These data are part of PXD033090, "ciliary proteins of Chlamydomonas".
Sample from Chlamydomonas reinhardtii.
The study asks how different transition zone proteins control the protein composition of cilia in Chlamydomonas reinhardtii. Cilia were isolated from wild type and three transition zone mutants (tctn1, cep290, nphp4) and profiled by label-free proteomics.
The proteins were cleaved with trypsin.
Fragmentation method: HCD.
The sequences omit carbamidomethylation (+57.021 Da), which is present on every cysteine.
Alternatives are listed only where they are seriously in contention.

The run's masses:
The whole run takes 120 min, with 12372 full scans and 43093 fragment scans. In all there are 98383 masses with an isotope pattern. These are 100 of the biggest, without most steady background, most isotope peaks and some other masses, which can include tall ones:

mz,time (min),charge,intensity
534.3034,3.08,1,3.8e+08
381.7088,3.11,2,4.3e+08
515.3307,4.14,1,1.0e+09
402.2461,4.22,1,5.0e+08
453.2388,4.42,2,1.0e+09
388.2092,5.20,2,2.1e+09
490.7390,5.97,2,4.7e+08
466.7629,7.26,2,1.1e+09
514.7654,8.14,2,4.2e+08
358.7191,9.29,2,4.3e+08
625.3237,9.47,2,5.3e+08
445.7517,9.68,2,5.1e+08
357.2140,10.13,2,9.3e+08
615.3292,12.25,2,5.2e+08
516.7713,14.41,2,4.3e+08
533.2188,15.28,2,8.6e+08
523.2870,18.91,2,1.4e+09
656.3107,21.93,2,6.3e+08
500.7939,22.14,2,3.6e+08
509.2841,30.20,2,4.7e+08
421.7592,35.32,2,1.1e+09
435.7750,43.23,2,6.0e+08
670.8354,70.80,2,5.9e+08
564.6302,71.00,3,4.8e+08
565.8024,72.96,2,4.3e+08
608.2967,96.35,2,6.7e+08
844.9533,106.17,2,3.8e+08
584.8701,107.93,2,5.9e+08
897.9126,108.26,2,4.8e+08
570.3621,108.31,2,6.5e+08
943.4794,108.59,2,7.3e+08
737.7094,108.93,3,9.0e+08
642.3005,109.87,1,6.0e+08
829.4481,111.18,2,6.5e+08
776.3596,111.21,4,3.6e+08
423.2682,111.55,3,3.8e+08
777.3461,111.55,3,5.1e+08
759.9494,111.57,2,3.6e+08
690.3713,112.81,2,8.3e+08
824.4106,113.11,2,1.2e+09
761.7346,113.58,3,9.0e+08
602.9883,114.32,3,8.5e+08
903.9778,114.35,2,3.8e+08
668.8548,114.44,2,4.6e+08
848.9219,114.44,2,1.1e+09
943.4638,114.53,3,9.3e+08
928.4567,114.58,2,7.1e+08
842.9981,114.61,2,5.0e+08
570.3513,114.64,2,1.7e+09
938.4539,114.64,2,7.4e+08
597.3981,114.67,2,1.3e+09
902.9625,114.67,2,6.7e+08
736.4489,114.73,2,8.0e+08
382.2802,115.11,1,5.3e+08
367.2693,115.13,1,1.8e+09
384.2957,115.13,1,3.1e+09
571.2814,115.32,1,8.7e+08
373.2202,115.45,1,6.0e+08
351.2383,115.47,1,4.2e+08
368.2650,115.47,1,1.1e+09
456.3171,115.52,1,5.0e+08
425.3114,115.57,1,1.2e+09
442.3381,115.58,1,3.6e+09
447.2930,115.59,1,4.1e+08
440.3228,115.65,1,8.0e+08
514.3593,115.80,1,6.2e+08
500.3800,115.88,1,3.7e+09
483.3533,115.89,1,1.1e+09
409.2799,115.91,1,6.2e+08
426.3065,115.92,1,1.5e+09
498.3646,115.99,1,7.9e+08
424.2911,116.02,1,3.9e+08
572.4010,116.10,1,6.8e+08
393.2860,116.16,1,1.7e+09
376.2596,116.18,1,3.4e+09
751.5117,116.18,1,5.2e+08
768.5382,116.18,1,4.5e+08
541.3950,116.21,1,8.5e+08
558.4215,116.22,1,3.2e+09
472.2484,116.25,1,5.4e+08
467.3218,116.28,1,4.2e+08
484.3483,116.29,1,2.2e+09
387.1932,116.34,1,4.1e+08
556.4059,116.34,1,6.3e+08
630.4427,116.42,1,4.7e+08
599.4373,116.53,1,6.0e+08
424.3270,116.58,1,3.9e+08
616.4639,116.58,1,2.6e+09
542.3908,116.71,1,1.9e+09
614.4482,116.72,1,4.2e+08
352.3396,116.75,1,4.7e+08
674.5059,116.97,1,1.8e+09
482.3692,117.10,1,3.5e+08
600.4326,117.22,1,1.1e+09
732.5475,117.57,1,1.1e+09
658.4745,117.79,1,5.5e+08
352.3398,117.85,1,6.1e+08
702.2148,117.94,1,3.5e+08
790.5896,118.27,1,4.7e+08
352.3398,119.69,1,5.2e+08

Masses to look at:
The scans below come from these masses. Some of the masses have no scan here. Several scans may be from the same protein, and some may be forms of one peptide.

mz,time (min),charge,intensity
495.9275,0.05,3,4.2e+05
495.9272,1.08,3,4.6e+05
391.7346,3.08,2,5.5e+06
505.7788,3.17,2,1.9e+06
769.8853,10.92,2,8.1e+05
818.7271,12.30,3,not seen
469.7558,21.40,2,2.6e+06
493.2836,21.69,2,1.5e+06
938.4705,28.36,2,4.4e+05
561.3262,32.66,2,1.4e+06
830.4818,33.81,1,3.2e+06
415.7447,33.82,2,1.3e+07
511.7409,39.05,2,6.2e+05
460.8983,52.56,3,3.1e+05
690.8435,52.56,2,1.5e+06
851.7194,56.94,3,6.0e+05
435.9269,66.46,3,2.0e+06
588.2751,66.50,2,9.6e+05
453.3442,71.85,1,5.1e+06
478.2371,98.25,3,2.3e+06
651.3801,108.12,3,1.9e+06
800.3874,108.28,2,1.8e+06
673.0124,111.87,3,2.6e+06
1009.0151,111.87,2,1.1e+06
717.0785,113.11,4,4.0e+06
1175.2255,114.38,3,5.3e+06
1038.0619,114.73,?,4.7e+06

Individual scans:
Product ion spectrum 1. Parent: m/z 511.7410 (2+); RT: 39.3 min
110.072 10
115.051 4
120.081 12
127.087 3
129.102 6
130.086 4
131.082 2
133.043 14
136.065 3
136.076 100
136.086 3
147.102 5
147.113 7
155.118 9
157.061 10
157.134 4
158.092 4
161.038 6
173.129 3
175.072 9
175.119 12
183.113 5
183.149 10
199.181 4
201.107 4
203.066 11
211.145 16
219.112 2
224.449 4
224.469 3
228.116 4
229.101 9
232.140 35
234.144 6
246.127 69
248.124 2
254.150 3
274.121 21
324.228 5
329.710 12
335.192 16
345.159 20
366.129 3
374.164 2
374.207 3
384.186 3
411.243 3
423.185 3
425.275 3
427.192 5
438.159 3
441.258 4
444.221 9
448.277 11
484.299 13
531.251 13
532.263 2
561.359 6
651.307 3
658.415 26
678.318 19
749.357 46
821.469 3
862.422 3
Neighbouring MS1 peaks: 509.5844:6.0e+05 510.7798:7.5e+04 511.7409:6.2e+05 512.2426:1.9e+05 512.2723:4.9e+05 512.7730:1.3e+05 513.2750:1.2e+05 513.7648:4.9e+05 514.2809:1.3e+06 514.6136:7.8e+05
Matched peaks: 120.081 immonium F, 133.043 a1, 158.092 y1-NH3, 175.119 y1, 219.112 int(AF), 232.140 y2, 246.127 a2, 274.121 b2, 345.159 b3, 427.192 y4-NH3, 444.221 y4, 531.251 y5, 678.318 y6, 749.357 y7
Interpretation: CLAFSPDGR
Posterior probability: 99%
Not ruled out: none close
Further peaks fit a co-eluting peptide: SDYPIITSK (2+, m/z 512.27): 147.113 y1, 203.066 b2, 234.144 y2, 335.192 y3, 366.129 b3, 448.277 y4, 561.359 y5, 658.415 y6

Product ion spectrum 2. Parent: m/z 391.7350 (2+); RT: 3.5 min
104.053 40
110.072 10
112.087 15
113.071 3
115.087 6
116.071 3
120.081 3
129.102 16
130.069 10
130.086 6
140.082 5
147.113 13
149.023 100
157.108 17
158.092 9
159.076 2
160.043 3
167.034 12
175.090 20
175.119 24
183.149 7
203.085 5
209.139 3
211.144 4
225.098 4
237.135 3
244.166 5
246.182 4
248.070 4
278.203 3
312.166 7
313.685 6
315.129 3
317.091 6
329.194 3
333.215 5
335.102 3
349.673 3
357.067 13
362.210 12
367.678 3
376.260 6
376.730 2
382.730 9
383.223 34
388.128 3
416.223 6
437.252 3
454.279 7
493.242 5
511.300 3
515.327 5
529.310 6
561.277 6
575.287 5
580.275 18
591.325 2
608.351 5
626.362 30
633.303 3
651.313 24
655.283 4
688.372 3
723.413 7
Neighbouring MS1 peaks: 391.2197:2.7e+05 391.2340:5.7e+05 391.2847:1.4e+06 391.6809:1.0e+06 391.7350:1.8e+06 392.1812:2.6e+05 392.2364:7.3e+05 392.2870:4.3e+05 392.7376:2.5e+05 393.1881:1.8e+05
Matched peaks: 112.087 immonium R-NH3, 157.108 y1-H2O, 158.092 y1-NH3, 175.119 y1, 237.135 b2-NH3, 312.166 y3-NH3, 313.685 y6²⁺, 329.194 y3, 382.730 precursor-H2O²⁺, 383.223 precursor-NH3²⁺, 416.223 y4, 437.252 b4-NH3, 454.279 b4, 511.300 y5-H2O, 529.310 y5, 591.325 b6-NH3, 608.351 b6, 626.362 y6
Interpretation: RPLSPGR
Posterior probability: 99%
Not ruled out: none close
Further peaks fit a co-eluting peptide: MASCSVK (2+, m/z 391.68): 147.113 y1, 203.085 b2, 246.182 y2, 333.215 y3, 493.242 y4, 580.275 y5, 651.313 y6

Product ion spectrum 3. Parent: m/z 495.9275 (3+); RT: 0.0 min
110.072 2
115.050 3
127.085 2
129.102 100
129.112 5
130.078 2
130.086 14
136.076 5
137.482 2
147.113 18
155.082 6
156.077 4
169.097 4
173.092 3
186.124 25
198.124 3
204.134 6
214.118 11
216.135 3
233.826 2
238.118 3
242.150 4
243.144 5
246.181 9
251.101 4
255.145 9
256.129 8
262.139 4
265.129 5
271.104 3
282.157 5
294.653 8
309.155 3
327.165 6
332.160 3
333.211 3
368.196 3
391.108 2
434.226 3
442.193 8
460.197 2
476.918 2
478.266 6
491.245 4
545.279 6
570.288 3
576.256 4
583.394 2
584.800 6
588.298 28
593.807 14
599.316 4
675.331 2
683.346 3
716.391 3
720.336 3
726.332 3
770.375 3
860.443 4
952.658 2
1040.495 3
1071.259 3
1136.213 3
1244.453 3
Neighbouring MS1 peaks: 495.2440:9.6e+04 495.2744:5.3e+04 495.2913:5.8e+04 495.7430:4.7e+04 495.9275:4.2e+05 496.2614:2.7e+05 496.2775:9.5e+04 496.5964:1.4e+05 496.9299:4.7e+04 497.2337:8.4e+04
Matched peaks: 115.050 b2, 129.102 y1-H2O, 130.086 y1-NH3, 147.113 y1, 238.118 int(PGT-H2O), 243.144 int(GGK), 256.129 int(PGT), 262.139 y2, 282.157 b4-H2O, 294.653 y6²⁺, 327.165 int(PGTA), 434.226 y4, 442.193 int(PGTAD), 476.918 y16³⁺, 491.245 y5, 545.279 y12²⁺, 570.288 y6-H2O, 584.800 y13-H2O²⁺, 588.298 y6, 593.807 y13²⁺, 683.346 b9, 716.391 y7, 770.375 b10, 860.443 y9
Interpretation: GGGKPGTAGSKPGTADK
Posterior probability: 99%
Not ruled out: none close

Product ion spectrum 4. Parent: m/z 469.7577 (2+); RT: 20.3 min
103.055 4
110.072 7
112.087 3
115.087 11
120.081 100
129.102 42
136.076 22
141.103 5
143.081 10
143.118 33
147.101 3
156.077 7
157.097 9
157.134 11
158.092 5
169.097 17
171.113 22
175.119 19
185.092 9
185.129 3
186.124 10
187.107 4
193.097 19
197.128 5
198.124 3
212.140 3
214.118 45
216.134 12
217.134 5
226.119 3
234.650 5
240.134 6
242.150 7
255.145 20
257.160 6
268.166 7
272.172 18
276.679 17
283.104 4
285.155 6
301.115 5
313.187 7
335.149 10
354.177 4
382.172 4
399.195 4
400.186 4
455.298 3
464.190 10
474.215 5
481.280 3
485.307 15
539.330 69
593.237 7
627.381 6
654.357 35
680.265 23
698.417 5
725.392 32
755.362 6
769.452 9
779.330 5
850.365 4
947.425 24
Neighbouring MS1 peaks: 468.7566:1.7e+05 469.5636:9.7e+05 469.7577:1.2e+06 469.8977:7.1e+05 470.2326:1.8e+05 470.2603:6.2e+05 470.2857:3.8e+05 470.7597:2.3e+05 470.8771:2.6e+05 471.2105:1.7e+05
Matched peaks: 112.087 immonium R-NH3, 158.092 y1-NH3, 175.119 y1, 186.124 a3, 214.118 b3, 255.145 y2-NH3, 257.160 a4, 268.166 int(APV), 272.172 y2, 285.155 b4, 382.172 b5-H2O, 400.186 b5, 539.330 y5, 654.357 y6, 725.392 y7
Interpretation: GGVADAPVPR
Posterior probability: 99%
Not ruled out: none close

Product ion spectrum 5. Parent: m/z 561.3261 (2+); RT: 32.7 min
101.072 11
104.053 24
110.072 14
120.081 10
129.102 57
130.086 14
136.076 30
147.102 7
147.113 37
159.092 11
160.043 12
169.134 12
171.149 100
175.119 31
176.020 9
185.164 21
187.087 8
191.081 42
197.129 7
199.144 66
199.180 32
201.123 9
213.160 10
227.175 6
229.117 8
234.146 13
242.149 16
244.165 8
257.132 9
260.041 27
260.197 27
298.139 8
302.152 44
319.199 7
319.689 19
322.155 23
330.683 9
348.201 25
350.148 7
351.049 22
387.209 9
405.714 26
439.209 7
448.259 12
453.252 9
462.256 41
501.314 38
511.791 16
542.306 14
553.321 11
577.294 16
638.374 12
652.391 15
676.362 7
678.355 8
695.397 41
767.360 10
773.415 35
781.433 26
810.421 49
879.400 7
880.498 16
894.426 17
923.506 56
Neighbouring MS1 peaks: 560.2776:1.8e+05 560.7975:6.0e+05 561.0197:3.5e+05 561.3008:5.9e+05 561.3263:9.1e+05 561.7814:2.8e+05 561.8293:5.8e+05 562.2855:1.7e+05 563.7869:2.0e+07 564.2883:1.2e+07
Matched peaks: 110.072 immonium H, 171.149 a2, 175.119 y1, 185.164 int(VL-CO), 199.144 b2, 201.123 int(LD-CO), 213.160 int(VL), 229.117 int(LD), 319.689 y6²⁺, 348.201 y7²⁺, 405.714 y8²⁺, 453.252 y9-H2O²⁺, 462.256 y9²⁺, 501.314 y5, 511.791 y10²⁺, 638.374 y6, 678.355 b7, 695.397 y7, 810.421 y8, 923.506 y9
Interpretation: VVLDGHGGLVR
Posterior probability: 99%
Not ruled out: none close

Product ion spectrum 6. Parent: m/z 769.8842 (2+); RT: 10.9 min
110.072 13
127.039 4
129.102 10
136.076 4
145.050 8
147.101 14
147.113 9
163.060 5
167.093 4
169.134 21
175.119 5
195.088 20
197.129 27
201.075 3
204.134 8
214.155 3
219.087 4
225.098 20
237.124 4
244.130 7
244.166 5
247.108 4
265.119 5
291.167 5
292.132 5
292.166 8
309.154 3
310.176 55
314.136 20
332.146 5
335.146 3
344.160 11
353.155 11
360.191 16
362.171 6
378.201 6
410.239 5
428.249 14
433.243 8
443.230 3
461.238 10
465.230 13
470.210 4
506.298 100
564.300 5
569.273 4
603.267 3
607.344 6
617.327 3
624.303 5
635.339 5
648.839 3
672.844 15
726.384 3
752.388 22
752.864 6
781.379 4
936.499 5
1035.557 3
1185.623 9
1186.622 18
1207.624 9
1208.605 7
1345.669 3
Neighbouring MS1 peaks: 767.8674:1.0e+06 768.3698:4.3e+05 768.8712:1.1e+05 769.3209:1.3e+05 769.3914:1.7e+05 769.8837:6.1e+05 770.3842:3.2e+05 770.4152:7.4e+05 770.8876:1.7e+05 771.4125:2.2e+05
Matched peaks: 110.072 immonium H, 129.102 y1-H2O, 147.113 y1, 167.093 a2, 195.088 b2, 204.134 y2, 291.167 y3, 314.136 b3-H2O, 332.146 b3, 360.191 y4-H2O, 378.201 y4, 465.230 y5, 564.300 y6, 603.267 b6, 617.327 y7-H2O, 635.339 y7, 672.844 y14²⁺, 936.499 y10, 1035.557 y11, 1207.624 y13
Interpretation: GHHGDVTSLAVSSSGK
Posterior probability: 99%
Not ruled out: none close

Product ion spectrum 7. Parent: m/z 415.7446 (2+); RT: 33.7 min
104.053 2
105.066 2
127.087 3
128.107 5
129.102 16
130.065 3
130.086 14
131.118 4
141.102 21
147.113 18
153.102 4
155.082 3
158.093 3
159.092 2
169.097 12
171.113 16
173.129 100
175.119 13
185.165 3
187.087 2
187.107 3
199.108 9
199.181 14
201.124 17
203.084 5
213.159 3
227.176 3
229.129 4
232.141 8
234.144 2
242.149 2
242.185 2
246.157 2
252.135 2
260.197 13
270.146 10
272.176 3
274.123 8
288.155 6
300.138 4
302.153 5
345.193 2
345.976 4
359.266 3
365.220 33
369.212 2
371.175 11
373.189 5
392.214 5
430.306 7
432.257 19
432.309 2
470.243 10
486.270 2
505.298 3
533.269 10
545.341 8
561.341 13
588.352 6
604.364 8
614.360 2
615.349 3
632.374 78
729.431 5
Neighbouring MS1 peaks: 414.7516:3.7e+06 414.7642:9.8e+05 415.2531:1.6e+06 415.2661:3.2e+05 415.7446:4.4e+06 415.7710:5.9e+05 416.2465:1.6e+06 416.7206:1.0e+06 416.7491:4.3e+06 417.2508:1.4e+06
Matched peaks: 104.053 immonium M, 129.102 y1-H2O, 130.086 y1-NH3, 147.113 y1, 171.113 a2, 199.108 b2, 242.149 a3, 242.185 y2-H2O, 252.135 b3-H2O, 260.197 y2, 270.146 b3, 274.123 int(AMA), 300.138 int(PAM), 302.153 int(MAV), 359.266 y3, 365.220 y7²⁺, 371.175 int(PAMA), 373.189 int(AMAV), 430.306 y4, 470.243 int(PAMAV), 561.341 y5, 615.349 y6-NH3, 632.374 y6, 729.431 y7
Interpretation: TPAMAVLK
Posterior probability: 99%
Not ruled out: none close

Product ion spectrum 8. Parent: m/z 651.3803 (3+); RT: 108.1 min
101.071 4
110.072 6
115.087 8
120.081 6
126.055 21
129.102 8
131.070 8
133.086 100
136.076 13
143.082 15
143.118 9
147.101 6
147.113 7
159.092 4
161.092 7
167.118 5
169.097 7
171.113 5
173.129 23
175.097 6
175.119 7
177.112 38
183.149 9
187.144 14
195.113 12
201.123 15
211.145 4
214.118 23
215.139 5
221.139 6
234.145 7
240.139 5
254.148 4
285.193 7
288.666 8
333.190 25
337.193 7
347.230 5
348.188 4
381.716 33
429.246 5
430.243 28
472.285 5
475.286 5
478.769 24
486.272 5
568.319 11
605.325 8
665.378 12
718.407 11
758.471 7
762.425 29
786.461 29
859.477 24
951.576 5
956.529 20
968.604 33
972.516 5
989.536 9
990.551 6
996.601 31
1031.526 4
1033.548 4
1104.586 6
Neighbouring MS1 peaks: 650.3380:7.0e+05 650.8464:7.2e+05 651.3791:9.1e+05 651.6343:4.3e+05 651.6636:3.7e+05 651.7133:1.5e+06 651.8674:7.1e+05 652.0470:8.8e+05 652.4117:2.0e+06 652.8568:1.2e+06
Matched peaks: 101.071 immonium Q, 175.119 y1, 240.139 b4²⁺, 288.666 b5²⁺, 333.190 y6²⁺, 337.193 b6²⁺, 381.716 y7²⁺, 430.243 y8²⁺, 478.769 y9²⁺, 486.272 int(PPPPP), 568.319 y5, 665.378 y6, 758.471 a7, 762.425 y7, 786.461 b7, 859.477 y8, 956.529 y9, 968.604 a9, 996.601 b9
Interpretation: RPQPPPLPLPPPPPAPQR
Posterior probability: 99%
Not ruled out: none close

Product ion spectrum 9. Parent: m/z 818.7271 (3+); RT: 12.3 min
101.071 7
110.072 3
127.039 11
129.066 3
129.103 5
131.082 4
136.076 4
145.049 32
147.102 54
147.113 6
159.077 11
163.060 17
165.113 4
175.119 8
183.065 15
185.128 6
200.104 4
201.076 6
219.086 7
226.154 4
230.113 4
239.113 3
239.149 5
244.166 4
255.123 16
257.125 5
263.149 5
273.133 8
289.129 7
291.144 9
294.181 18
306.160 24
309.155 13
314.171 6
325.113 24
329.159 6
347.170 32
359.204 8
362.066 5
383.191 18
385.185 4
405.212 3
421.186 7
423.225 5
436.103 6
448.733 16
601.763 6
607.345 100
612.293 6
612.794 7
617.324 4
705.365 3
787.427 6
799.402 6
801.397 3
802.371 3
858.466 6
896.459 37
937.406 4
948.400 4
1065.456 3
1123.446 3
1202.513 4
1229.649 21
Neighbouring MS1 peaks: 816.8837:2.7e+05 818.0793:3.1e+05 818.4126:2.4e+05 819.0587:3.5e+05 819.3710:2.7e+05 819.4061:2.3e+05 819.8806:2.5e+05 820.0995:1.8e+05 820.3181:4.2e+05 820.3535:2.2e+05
Matched peaks: 101.071 immonium Q, 131.082 a2, 159.077 b2, 175.119 y1, 230.113 b3, 309.155 b4-H2O, 359.204 y3, 448.733 y8²⁺, 799.402 y7, 896.459 y8
Interpretation: SAAPSTSTSAGQQQQQPPSQQPSR
Posterior probability: 90%
Not ruled out: none close

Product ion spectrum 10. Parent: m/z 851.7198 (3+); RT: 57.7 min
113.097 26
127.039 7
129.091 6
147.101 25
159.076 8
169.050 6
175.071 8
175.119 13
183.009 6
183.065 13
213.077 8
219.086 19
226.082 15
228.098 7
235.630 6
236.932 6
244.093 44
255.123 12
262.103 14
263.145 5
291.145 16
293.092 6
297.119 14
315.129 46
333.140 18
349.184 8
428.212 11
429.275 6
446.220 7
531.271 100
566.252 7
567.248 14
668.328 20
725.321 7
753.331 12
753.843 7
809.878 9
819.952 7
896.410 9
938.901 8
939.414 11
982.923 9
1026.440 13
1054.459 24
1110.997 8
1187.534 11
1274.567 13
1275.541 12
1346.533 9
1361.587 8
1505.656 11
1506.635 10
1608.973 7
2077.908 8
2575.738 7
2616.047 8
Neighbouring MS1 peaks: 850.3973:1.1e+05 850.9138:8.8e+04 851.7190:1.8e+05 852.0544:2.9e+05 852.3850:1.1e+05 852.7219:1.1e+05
Matched peaks: 159.076 int(SA), 175.071 b2, 175.119 y1, 244.093 b3-H2O, 262.103 b3, 315.129 b4-H2O, 333.140 b4, 428.212 b5-H2O, 446.220 b5, 531.271 y4, 668.328 y5, 753.331 y16²⁺, 809.878 y17²⁺, 1054.459 y24²⁺, 1110.997 y25²⁺, 1187.534 y12, 1274.567 y13, 1361.587 y14, 1505.656 y16
Interpretation: SSSALGSSSGGGLGSSSGGGGGSFHPMQR
Posterior probability: 90%
Not ruled out: none close

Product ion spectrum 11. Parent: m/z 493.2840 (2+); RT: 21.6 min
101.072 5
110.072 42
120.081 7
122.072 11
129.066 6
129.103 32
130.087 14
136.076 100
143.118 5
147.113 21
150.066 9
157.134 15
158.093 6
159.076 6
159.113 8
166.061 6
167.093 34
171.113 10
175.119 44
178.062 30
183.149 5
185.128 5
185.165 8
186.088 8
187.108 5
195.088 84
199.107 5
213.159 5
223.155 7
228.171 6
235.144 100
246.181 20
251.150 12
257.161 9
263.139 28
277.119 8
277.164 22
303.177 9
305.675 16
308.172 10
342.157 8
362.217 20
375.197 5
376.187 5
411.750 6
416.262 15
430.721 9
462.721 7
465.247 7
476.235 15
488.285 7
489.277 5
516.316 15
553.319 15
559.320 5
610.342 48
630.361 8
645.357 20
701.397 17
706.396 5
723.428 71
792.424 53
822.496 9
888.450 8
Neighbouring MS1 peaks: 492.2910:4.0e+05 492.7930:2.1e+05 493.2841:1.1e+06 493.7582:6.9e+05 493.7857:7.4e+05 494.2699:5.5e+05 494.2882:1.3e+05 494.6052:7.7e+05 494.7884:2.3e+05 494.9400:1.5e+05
Matched peaks: 101.072 immonium Q, 110.072 immonium H, 136.076 immonium Y, 143.118 int(LG-CO), 158.093 y1-NH3, 171.113 int(LG), 175.119 y1, 185.165 int(VL-CO), 213.159 int(VL), 223.155 int(HL-CO), 235.144 a2, 251.150 int(HL), 263.139 b2, 277.164 y4²⁺, 303.177 y2, 305.675 y5²⁺, 308.172 int(LGH), 362.217 y6²⁺, 411.750 y7²⁺, 416.262 y3, 553.319 y4, 610.342 y5, 706.396 y6-NH3, 723.428 y6, 822.496 y7
Interpretation: YVLGHLQR
Posterior probability: 99%
Not ruled out: none close
Further peaks fit a co-eluting peptide: GHFEVLER (2+, m/z 493.76): 195.088 b2, 342.157 b3, 516.316 y4, 645.357 y5, 792.424 y6

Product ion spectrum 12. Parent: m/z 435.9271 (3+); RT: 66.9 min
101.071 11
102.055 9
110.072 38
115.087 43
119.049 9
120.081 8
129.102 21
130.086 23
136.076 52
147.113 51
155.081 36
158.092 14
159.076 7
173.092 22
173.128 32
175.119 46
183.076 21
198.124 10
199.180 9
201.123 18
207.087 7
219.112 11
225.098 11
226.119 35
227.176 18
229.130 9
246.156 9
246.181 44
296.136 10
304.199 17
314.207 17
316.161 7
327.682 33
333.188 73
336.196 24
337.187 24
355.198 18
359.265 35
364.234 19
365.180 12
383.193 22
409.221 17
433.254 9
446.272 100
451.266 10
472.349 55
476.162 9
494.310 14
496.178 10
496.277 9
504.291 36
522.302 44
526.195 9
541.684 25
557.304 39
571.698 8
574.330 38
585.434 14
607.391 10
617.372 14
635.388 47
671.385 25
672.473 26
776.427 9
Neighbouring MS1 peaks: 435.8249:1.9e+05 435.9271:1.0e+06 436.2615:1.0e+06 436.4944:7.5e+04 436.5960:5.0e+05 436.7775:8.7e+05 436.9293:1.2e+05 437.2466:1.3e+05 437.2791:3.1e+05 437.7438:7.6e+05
Matched peaks: 101.071 immonium Q, 110.072 immonium H, 158.092 y1-NH3, 159.076 int(SA), 173.128 int(LS-CO), 175.119 y1, 198.124 int(PQ-CO), 199.180 a2, 201.123 int(LS), 207.087 int(HS-H2O), 225.098 int(HS), 226.119 int(PQ), 227.176 b2, 229.130 y2-NH3, 246.156 y2, 296.136 int(HSA), 316.161 y3-NH3, 327.682 y6-NH3²⁺, 333.188 y3, 336.196 y6²⁺, 364.234 b3, 409.221 int(LHSA), 433.254 b4-H2O, 446.272 y4, 451.266 b4, 494.310 a5, 504.291 b5-H2O, 522.302 b5, 557.304 y5-NH3, 574.330 y5, 607.391 a6, 617.372 b6-H2O, 635.388 b6, 671.385 y6
Interpretation: LLHSALPQLSAR
Posterior probability: 99%
Not ruled out: none close

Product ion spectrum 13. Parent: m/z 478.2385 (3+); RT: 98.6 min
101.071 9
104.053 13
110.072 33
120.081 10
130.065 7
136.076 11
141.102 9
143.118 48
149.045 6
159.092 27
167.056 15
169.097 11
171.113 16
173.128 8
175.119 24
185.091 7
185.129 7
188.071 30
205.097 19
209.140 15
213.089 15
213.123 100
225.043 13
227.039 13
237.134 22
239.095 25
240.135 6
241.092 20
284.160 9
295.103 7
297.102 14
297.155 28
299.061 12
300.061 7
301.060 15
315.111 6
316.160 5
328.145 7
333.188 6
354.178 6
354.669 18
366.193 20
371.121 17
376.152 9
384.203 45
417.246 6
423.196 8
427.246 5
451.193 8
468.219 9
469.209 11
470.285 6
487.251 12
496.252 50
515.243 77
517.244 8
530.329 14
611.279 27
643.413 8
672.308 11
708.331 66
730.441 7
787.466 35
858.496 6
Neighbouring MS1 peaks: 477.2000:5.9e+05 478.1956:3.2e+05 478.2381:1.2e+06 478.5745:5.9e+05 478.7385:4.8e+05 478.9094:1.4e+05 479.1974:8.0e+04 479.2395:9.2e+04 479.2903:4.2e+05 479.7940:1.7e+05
Matched peaks: 104.053 immonium M, 110.072 immonium H, 120.081 immonium F, 136.076 immonium Y, 175.119 y1, 209.140 a2, 237.134 b2, 316.160 y3-NH3, 333.188 y3, 354.669 y6²⁺, 366.193 b3-H2O, 376.152 int(PDY), 384.203 b3, 487.251 a4, 496.252 y4, 515.243 b4, 611.279 y5, 708.331 y6
Interpretation: HVFMPLPDYASR
Posterior probability: 99%
Not ruled out: none close

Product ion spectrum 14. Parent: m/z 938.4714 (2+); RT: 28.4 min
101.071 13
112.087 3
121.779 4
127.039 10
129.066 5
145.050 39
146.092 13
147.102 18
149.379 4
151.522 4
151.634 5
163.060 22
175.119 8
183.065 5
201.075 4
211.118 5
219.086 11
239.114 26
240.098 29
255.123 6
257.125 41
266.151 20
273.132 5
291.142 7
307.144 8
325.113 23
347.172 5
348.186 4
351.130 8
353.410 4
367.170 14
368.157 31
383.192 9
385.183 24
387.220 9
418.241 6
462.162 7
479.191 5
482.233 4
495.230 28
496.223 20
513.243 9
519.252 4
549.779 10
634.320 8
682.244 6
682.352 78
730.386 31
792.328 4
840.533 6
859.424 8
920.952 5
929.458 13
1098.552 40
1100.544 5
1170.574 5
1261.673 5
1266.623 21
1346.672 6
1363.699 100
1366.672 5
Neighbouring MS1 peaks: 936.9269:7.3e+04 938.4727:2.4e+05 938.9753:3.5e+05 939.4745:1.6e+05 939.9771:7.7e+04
Matched peaks: 101.071 a1, 112.087 immonium R-NH3, 129.066 int(GA), 175.119 y1, 239.114 b2-H2O, 240.098 b2-NH3, 257.125 b2, 266.151 int(PPA), 367.170 b3-H2O, 368.157 b3-NH3, 385.183 b3, 418.241 y4, 482.233 int(QQQP), 495.230 b4-H2O, 513.243 b4, 549.779 y12²⁺, 682.352 y15²⁺, 730.386 y8, 859.424 y9, 929.458 precursor-H2O²⁺, 1098.552 y12, 1346.672 y15-NH3, 1363.699 y15
Interpretation: QQQQPPAPAAEPSGAGSVR
Posterior probability: 99%
Not ruled out: none close

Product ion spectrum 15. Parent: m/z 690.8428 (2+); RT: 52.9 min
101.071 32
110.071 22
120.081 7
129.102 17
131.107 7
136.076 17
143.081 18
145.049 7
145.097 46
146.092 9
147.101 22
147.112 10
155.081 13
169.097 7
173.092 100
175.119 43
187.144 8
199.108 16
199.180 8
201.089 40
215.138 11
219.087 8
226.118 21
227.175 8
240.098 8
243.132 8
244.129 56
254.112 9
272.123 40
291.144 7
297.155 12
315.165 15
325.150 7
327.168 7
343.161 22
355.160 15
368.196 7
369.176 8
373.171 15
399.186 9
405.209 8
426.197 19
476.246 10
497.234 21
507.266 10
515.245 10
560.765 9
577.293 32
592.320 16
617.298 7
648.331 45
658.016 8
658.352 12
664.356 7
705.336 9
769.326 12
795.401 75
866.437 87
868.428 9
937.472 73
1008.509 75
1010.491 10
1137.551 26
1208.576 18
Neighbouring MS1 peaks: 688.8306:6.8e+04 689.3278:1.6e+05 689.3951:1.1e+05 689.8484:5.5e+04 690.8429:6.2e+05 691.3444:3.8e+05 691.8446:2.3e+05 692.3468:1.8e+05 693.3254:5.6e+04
Matched peaks: 120.081 immonium F, 143.081 int(AA), 145.097 a2, 155.081 b2-H2O, 173.092 b2, 175.119 y1, 201.089 int(AE), 226.118 b3-H2O, 244.129 b3, 254.112 int(AAE-H2O), 272.123 int(AAE), 343.161 int(AAEA), 355.160 b4-H2O, 373.171 b4, 405.209 y3, 426.197 b5-H2O, 476.246 y4, 497.234 b6-H2O, 515.245 b6, 560.765 y11-NH3²⁺, 577.293 y5, 648.331 y6, 795.401 y7, 866.437 y8, 937.472 y9, 1008.509 y10, 1137.551 y11
Interpretation: TAAEAAAFATATER
Posterior probability: 99%
Not ruled out: none close

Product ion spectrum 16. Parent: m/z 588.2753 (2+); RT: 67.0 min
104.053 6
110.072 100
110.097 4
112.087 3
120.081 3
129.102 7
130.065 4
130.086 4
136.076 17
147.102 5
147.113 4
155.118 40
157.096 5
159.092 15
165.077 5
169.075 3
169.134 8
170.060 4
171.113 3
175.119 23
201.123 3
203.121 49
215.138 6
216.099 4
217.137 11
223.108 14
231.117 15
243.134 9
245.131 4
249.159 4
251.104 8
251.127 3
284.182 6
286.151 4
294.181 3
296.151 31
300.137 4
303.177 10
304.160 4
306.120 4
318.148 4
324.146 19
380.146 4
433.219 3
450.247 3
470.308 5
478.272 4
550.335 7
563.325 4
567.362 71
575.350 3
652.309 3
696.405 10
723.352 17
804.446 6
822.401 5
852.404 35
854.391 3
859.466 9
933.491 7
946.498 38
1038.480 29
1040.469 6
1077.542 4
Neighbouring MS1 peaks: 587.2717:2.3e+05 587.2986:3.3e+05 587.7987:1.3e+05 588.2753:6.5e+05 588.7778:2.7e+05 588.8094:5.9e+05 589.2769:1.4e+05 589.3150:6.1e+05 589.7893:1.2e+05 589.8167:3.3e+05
Matched peaks: 110.072 immonium H, 112.087 immonium R-NH3, 120.081 immonium F, 159.092 immonium W, 175.119 y1, 286.151 y3-NH3, 296.151 a2, 303.177 y3, 324.146 b2, 433.219 y4-NH3, 450.247 y4, 563.325 y5, 852.404 y7, 1038.480 y8
Interpretation: HWECLFGAR
Posterior probability: 99%
Not ruled out: none close
Further peaks fit a co-eluting peptide: VMSYEPPVVR (2+, m/z 588.81): 231.117 b2, 318.148 b3, 470.308 y4, 567.362 y5, 696.405 y6, 859.466 y7, 946.498 y8, 1077.542 y9

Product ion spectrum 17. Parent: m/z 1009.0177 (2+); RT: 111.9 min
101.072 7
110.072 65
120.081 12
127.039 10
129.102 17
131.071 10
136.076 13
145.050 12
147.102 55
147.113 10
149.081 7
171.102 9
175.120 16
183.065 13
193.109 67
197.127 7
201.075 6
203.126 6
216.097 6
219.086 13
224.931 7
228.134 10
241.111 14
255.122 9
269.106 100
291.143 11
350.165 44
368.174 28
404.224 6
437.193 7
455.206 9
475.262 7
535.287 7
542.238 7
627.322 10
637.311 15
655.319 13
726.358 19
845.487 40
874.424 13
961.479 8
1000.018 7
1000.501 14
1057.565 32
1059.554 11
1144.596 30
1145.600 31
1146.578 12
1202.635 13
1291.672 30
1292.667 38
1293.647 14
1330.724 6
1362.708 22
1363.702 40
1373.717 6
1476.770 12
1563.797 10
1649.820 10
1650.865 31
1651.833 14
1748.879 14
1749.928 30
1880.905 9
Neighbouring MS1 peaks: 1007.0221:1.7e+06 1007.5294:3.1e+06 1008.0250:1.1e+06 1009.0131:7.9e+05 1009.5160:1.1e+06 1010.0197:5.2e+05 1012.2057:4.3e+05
Matched peaks: 110.072 immonium H, 120.081 immonium F, 175.120 y1, 241.111 a2, 269.106 b2, 350.165 b3-H2O, 368.174 b3, 404.224 y4, 437.193 b4-H2O, 455.206 b4, 475.262 y5, 542.238 b5, 637.311 b6-H2O, 655.319 b6, 726.358 b7, 845.487 y9, 1000.018 precursor-H2O²⁺, 1000.501 precursor-NH3²⁺, 1057.565 y11, 1144.596 y12, 1145.600 y12 M+1, 1291.672 y13, 1292.667 y13 M+1, 1362.708 y14
Interpretation: HMVSSLAFSPDGSLLATAGR
Posterior probability: 99%
Not ruled out: none close

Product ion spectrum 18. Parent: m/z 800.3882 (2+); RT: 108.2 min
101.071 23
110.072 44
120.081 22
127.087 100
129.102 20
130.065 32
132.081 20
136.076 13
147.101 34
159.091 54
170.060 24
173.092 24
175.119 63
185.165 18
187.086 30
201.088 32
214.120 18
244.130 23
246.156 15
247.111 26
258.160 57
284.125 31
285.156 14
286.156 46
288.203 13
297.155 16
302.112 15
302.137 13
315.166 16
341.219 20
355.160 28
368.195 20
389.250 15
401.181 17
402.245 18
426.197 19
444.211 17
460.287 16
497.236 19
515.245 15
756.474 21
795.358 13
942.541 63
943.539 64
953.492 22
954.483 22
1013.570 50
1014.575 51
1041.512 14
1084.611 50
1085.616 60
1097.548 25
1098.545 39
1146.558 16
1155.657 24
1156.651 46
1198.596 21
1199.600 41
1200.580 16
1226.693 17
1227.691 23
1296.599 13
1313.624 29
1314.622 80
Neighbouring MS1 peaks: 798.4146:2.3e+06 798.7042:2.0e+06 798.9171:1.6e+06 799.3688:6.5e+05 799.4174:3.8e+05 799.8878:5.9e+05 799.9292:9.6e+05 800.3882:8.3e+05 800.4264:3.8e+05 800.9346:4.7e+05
Matched peaks: 136.076 immonium Y, 159.091 immonium W, 175.119 y1, 258.160 a2, 286.156 b2, 288.203 y2, 389.250 y3, 401.181 b3, 460.287 y4, 953.492 y8, 1097.548 y10, 1098.545 y10 M+1, 1198.596 y11, 1199.600 y11 M+1, 1296.599 y12-NH3, 1313.624 y12, 1314.622 y12 M+1
Interpretation: VWDTGSGYCLATLR via the M+1 peak
Posterior probability: 99%
Not ruled out: none close

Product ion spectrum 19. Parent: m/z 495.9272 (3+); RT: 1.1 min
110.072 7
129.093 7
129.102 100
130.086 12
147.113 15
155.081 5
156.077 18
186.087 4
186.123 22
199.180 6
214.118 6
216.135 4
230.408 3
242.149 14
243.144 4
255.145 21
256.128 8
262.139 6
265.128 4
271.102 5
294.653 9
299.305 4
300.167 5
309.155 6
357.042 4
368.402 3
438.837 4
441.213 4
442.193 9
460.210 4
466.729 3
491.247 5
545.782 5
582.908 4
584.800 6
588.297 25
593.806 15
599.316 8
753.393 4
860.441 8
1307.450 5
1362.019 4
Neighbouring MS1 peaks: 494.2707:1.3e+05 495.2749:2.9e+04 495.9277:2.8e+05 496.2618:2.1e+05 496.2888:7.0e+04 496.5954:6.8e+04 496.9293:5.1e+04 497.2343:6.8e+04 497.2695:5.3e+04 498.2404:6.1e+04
The same precursor as scan 3. Recurring here: scan 3's y1, y2, y5, y6, y6²⁺, y9 and y13²⁺.
Matched peaks: 129.102 y1-H2O, 130.086 y1-NH3, 147.113 y1, 243.144 int(GGK), 256.128 int(PGT), 262.139 y2, 294.653 y6²⁺, 300.167 b4, 442.193 int(PGTAD), 491.247 y5, 584.800 y13-H2O²⁺, 588.297 y6, 593.806 y13²⁺, 860.441 y9
Interpretation: GGGKPGTAGSKPGTADK
Posterior probability: 90%
Not ruled out: none close

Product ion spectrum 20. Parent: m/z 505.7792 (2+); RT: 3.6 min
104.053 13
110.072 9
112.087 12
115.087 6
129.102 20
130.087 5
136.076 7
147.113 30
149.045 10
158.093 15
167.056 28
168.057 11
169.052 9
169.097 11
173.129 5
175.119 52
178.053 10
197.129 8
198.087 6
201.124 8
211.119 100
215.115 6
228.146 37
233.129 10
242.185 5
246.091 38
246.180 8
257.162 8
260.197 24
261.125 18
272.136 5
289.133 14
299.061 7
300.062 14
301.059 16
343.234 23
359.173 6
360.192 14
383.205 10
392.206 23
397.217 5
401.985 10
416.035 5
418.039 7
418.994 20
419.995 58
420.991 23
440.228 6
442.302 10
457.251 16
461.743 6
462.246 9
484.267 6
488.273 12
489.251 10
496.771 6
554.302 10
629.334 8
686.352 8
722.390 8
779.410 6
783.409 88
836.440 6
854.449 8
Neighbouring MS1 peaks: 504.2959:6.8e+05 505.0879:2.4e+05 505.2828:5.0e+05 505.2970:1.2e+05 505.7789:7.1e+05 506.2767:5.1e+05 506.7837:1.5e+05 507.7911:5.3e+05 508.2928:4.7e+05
Matched peaks: 112.087 immonium R-NH3, 158.093 y1-NH3, 169.097 int(AP), 175.119 y1, 211.119 b2-NH3, 215.115 y2-NH3, 228.146 b2, 233.129 b5-H2O²⁺, 272.136 y3-NH3, 360.192 y4, 383.205 y9-H2O²⁺, 392.206 y9²⁺, 440.228 y5-NH3, 457.251 y5, 461.743 y10-NH3²⁺, 496.771 precursor-H2O²⁺, 554.302 b6, 629.334 y7, 686.352 y8, 722.390 b8, 779.410 b9, 783.409 y9, 836.440 b10
Interpretation: ARPGTAPAGGR
Posterior probability: 99%
Not ruled out: none close

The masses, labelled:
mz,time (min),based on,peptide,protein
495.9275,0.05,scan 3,GGGKPGTAGSKPGTADK,ATPase AAA-type core domain-containing protein (A0A2K3DJI6)
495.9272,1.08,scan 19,GGGKPGTAGSKPGTADK,ATPase AAA-type core domain-containing protein (A0A2K3DJI6)
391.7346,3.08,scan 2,RPLSPGR,EF-hand domain-containing protein (A0A2K3DSF6)
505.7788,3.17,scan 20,ARPGTAPAGGR,EF-hand domain-containing protein (A0A2K3DSF6)
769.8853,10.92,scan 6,GHHGDVTSLAVSSSGK,EF-hand domain-containing protein (A0A2K3DSF6)
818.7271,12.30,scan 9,SAAPSTSTSAGQQQQQPPSQQPSR,EF-hand domain-containing protein (A0A2K3DSF6)
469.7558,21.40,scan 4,GGVADAPVPR,EF-hand domain-containing protein (A0A2K3DSF6)
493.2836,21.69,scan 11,YVLGHLQR,EF-hand domain-containing protein (A0A2K3DSF6)
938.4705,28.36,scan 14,QQQQPPAPAAEPSGAGSVR,EF-hand domain-containing protein (A0A2K3DSF6)
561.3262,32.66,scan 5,VVLDGHGGLVR,EF-hand domain-containing protein (A0A2K3DSF6)
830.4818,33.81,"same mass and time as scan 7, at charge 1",TPAMAVLK,ATPase AAA-type core domain-containing protein (A0A2K3DJI6)
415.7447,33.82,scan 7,TPAMAVLK,ATPase AAA-type core domain-containing protein (A0A2K3DJI6)
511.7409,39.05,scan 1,CLAFSPDGR,EF-hand domain-containing protein (A0A2K3DSF6)
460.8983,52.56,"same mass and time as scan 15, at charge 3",TAAEAAAFATATER,EF-hand domain-containing protein (A0A2K3DSF6)
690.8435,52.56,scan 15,TAAEAAAFATATER,EF-hand domain-containing protein (A0A2K3DSF6)
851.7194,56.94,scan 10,SSSALGSSSGGGLGSSSGGGGGSFHPMQR,EF-hand domain-containing protein (A0A2K3DSF6)
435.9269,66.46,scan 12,LLHSALPQLSAR,EF-hand domain-containing protein (A0A2K3DSF6)
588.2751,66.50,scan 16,HWECLFGAR,EF-hand domain-containing protein (A0A2K3DSF6)
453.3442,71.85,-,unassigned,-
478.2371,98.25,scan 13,HVFMPLPDYASR,ATPase AAA-type core domain-containing protein (A0A2K3DJI6)
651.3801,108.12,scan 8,RPQPPPLPLPPPPPAPQR,EF-hand domain-containing protein (A0A2K3DSF6)
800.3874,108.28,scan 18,VWDTGSGYCLATLR via the M+1 peak,EF-hand domain-containing protein (A0A2K3DSF6)
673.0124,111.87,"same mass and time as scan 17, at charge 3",HMVSSLAFSPDGSLLATAGR,EF-hand domain-containing protein (A0A2K3DSF6)
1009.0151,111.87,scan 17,HMVSSLAFSPDGSLLATAGR,EF-hand domain-containing protein (A0A2K3DSF6)
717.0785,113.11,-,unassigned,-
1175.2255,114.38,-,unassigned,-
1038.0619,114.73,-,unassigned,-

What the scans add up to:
- Scans 1, 2, 4, 5, 6, 8, 9, 10, 11, 12, 14, 15, 16, 17, 18 and 20: 16 peptides of EF-hand domain-containing protein (CHLRE_05g242200v5, A0A2K3DSF6). These scans cover residues 94-105, 109-116, 345-362, 388-406, 413-436, 518-524, 609-628, 700-728, 764-793, 909-928, 1005-1014, 1023-1031, 1038-1051 and 1205-1215 of its 1217 residues.
- Scans 3, 7, 13 and 19: 3 peptides of ATPase AAA-type core domain-containing protein (CHLRE_07g325762v5, A0A2K3DJI6). These scans cover residues 706-717 and 804-828 of its 836 residues.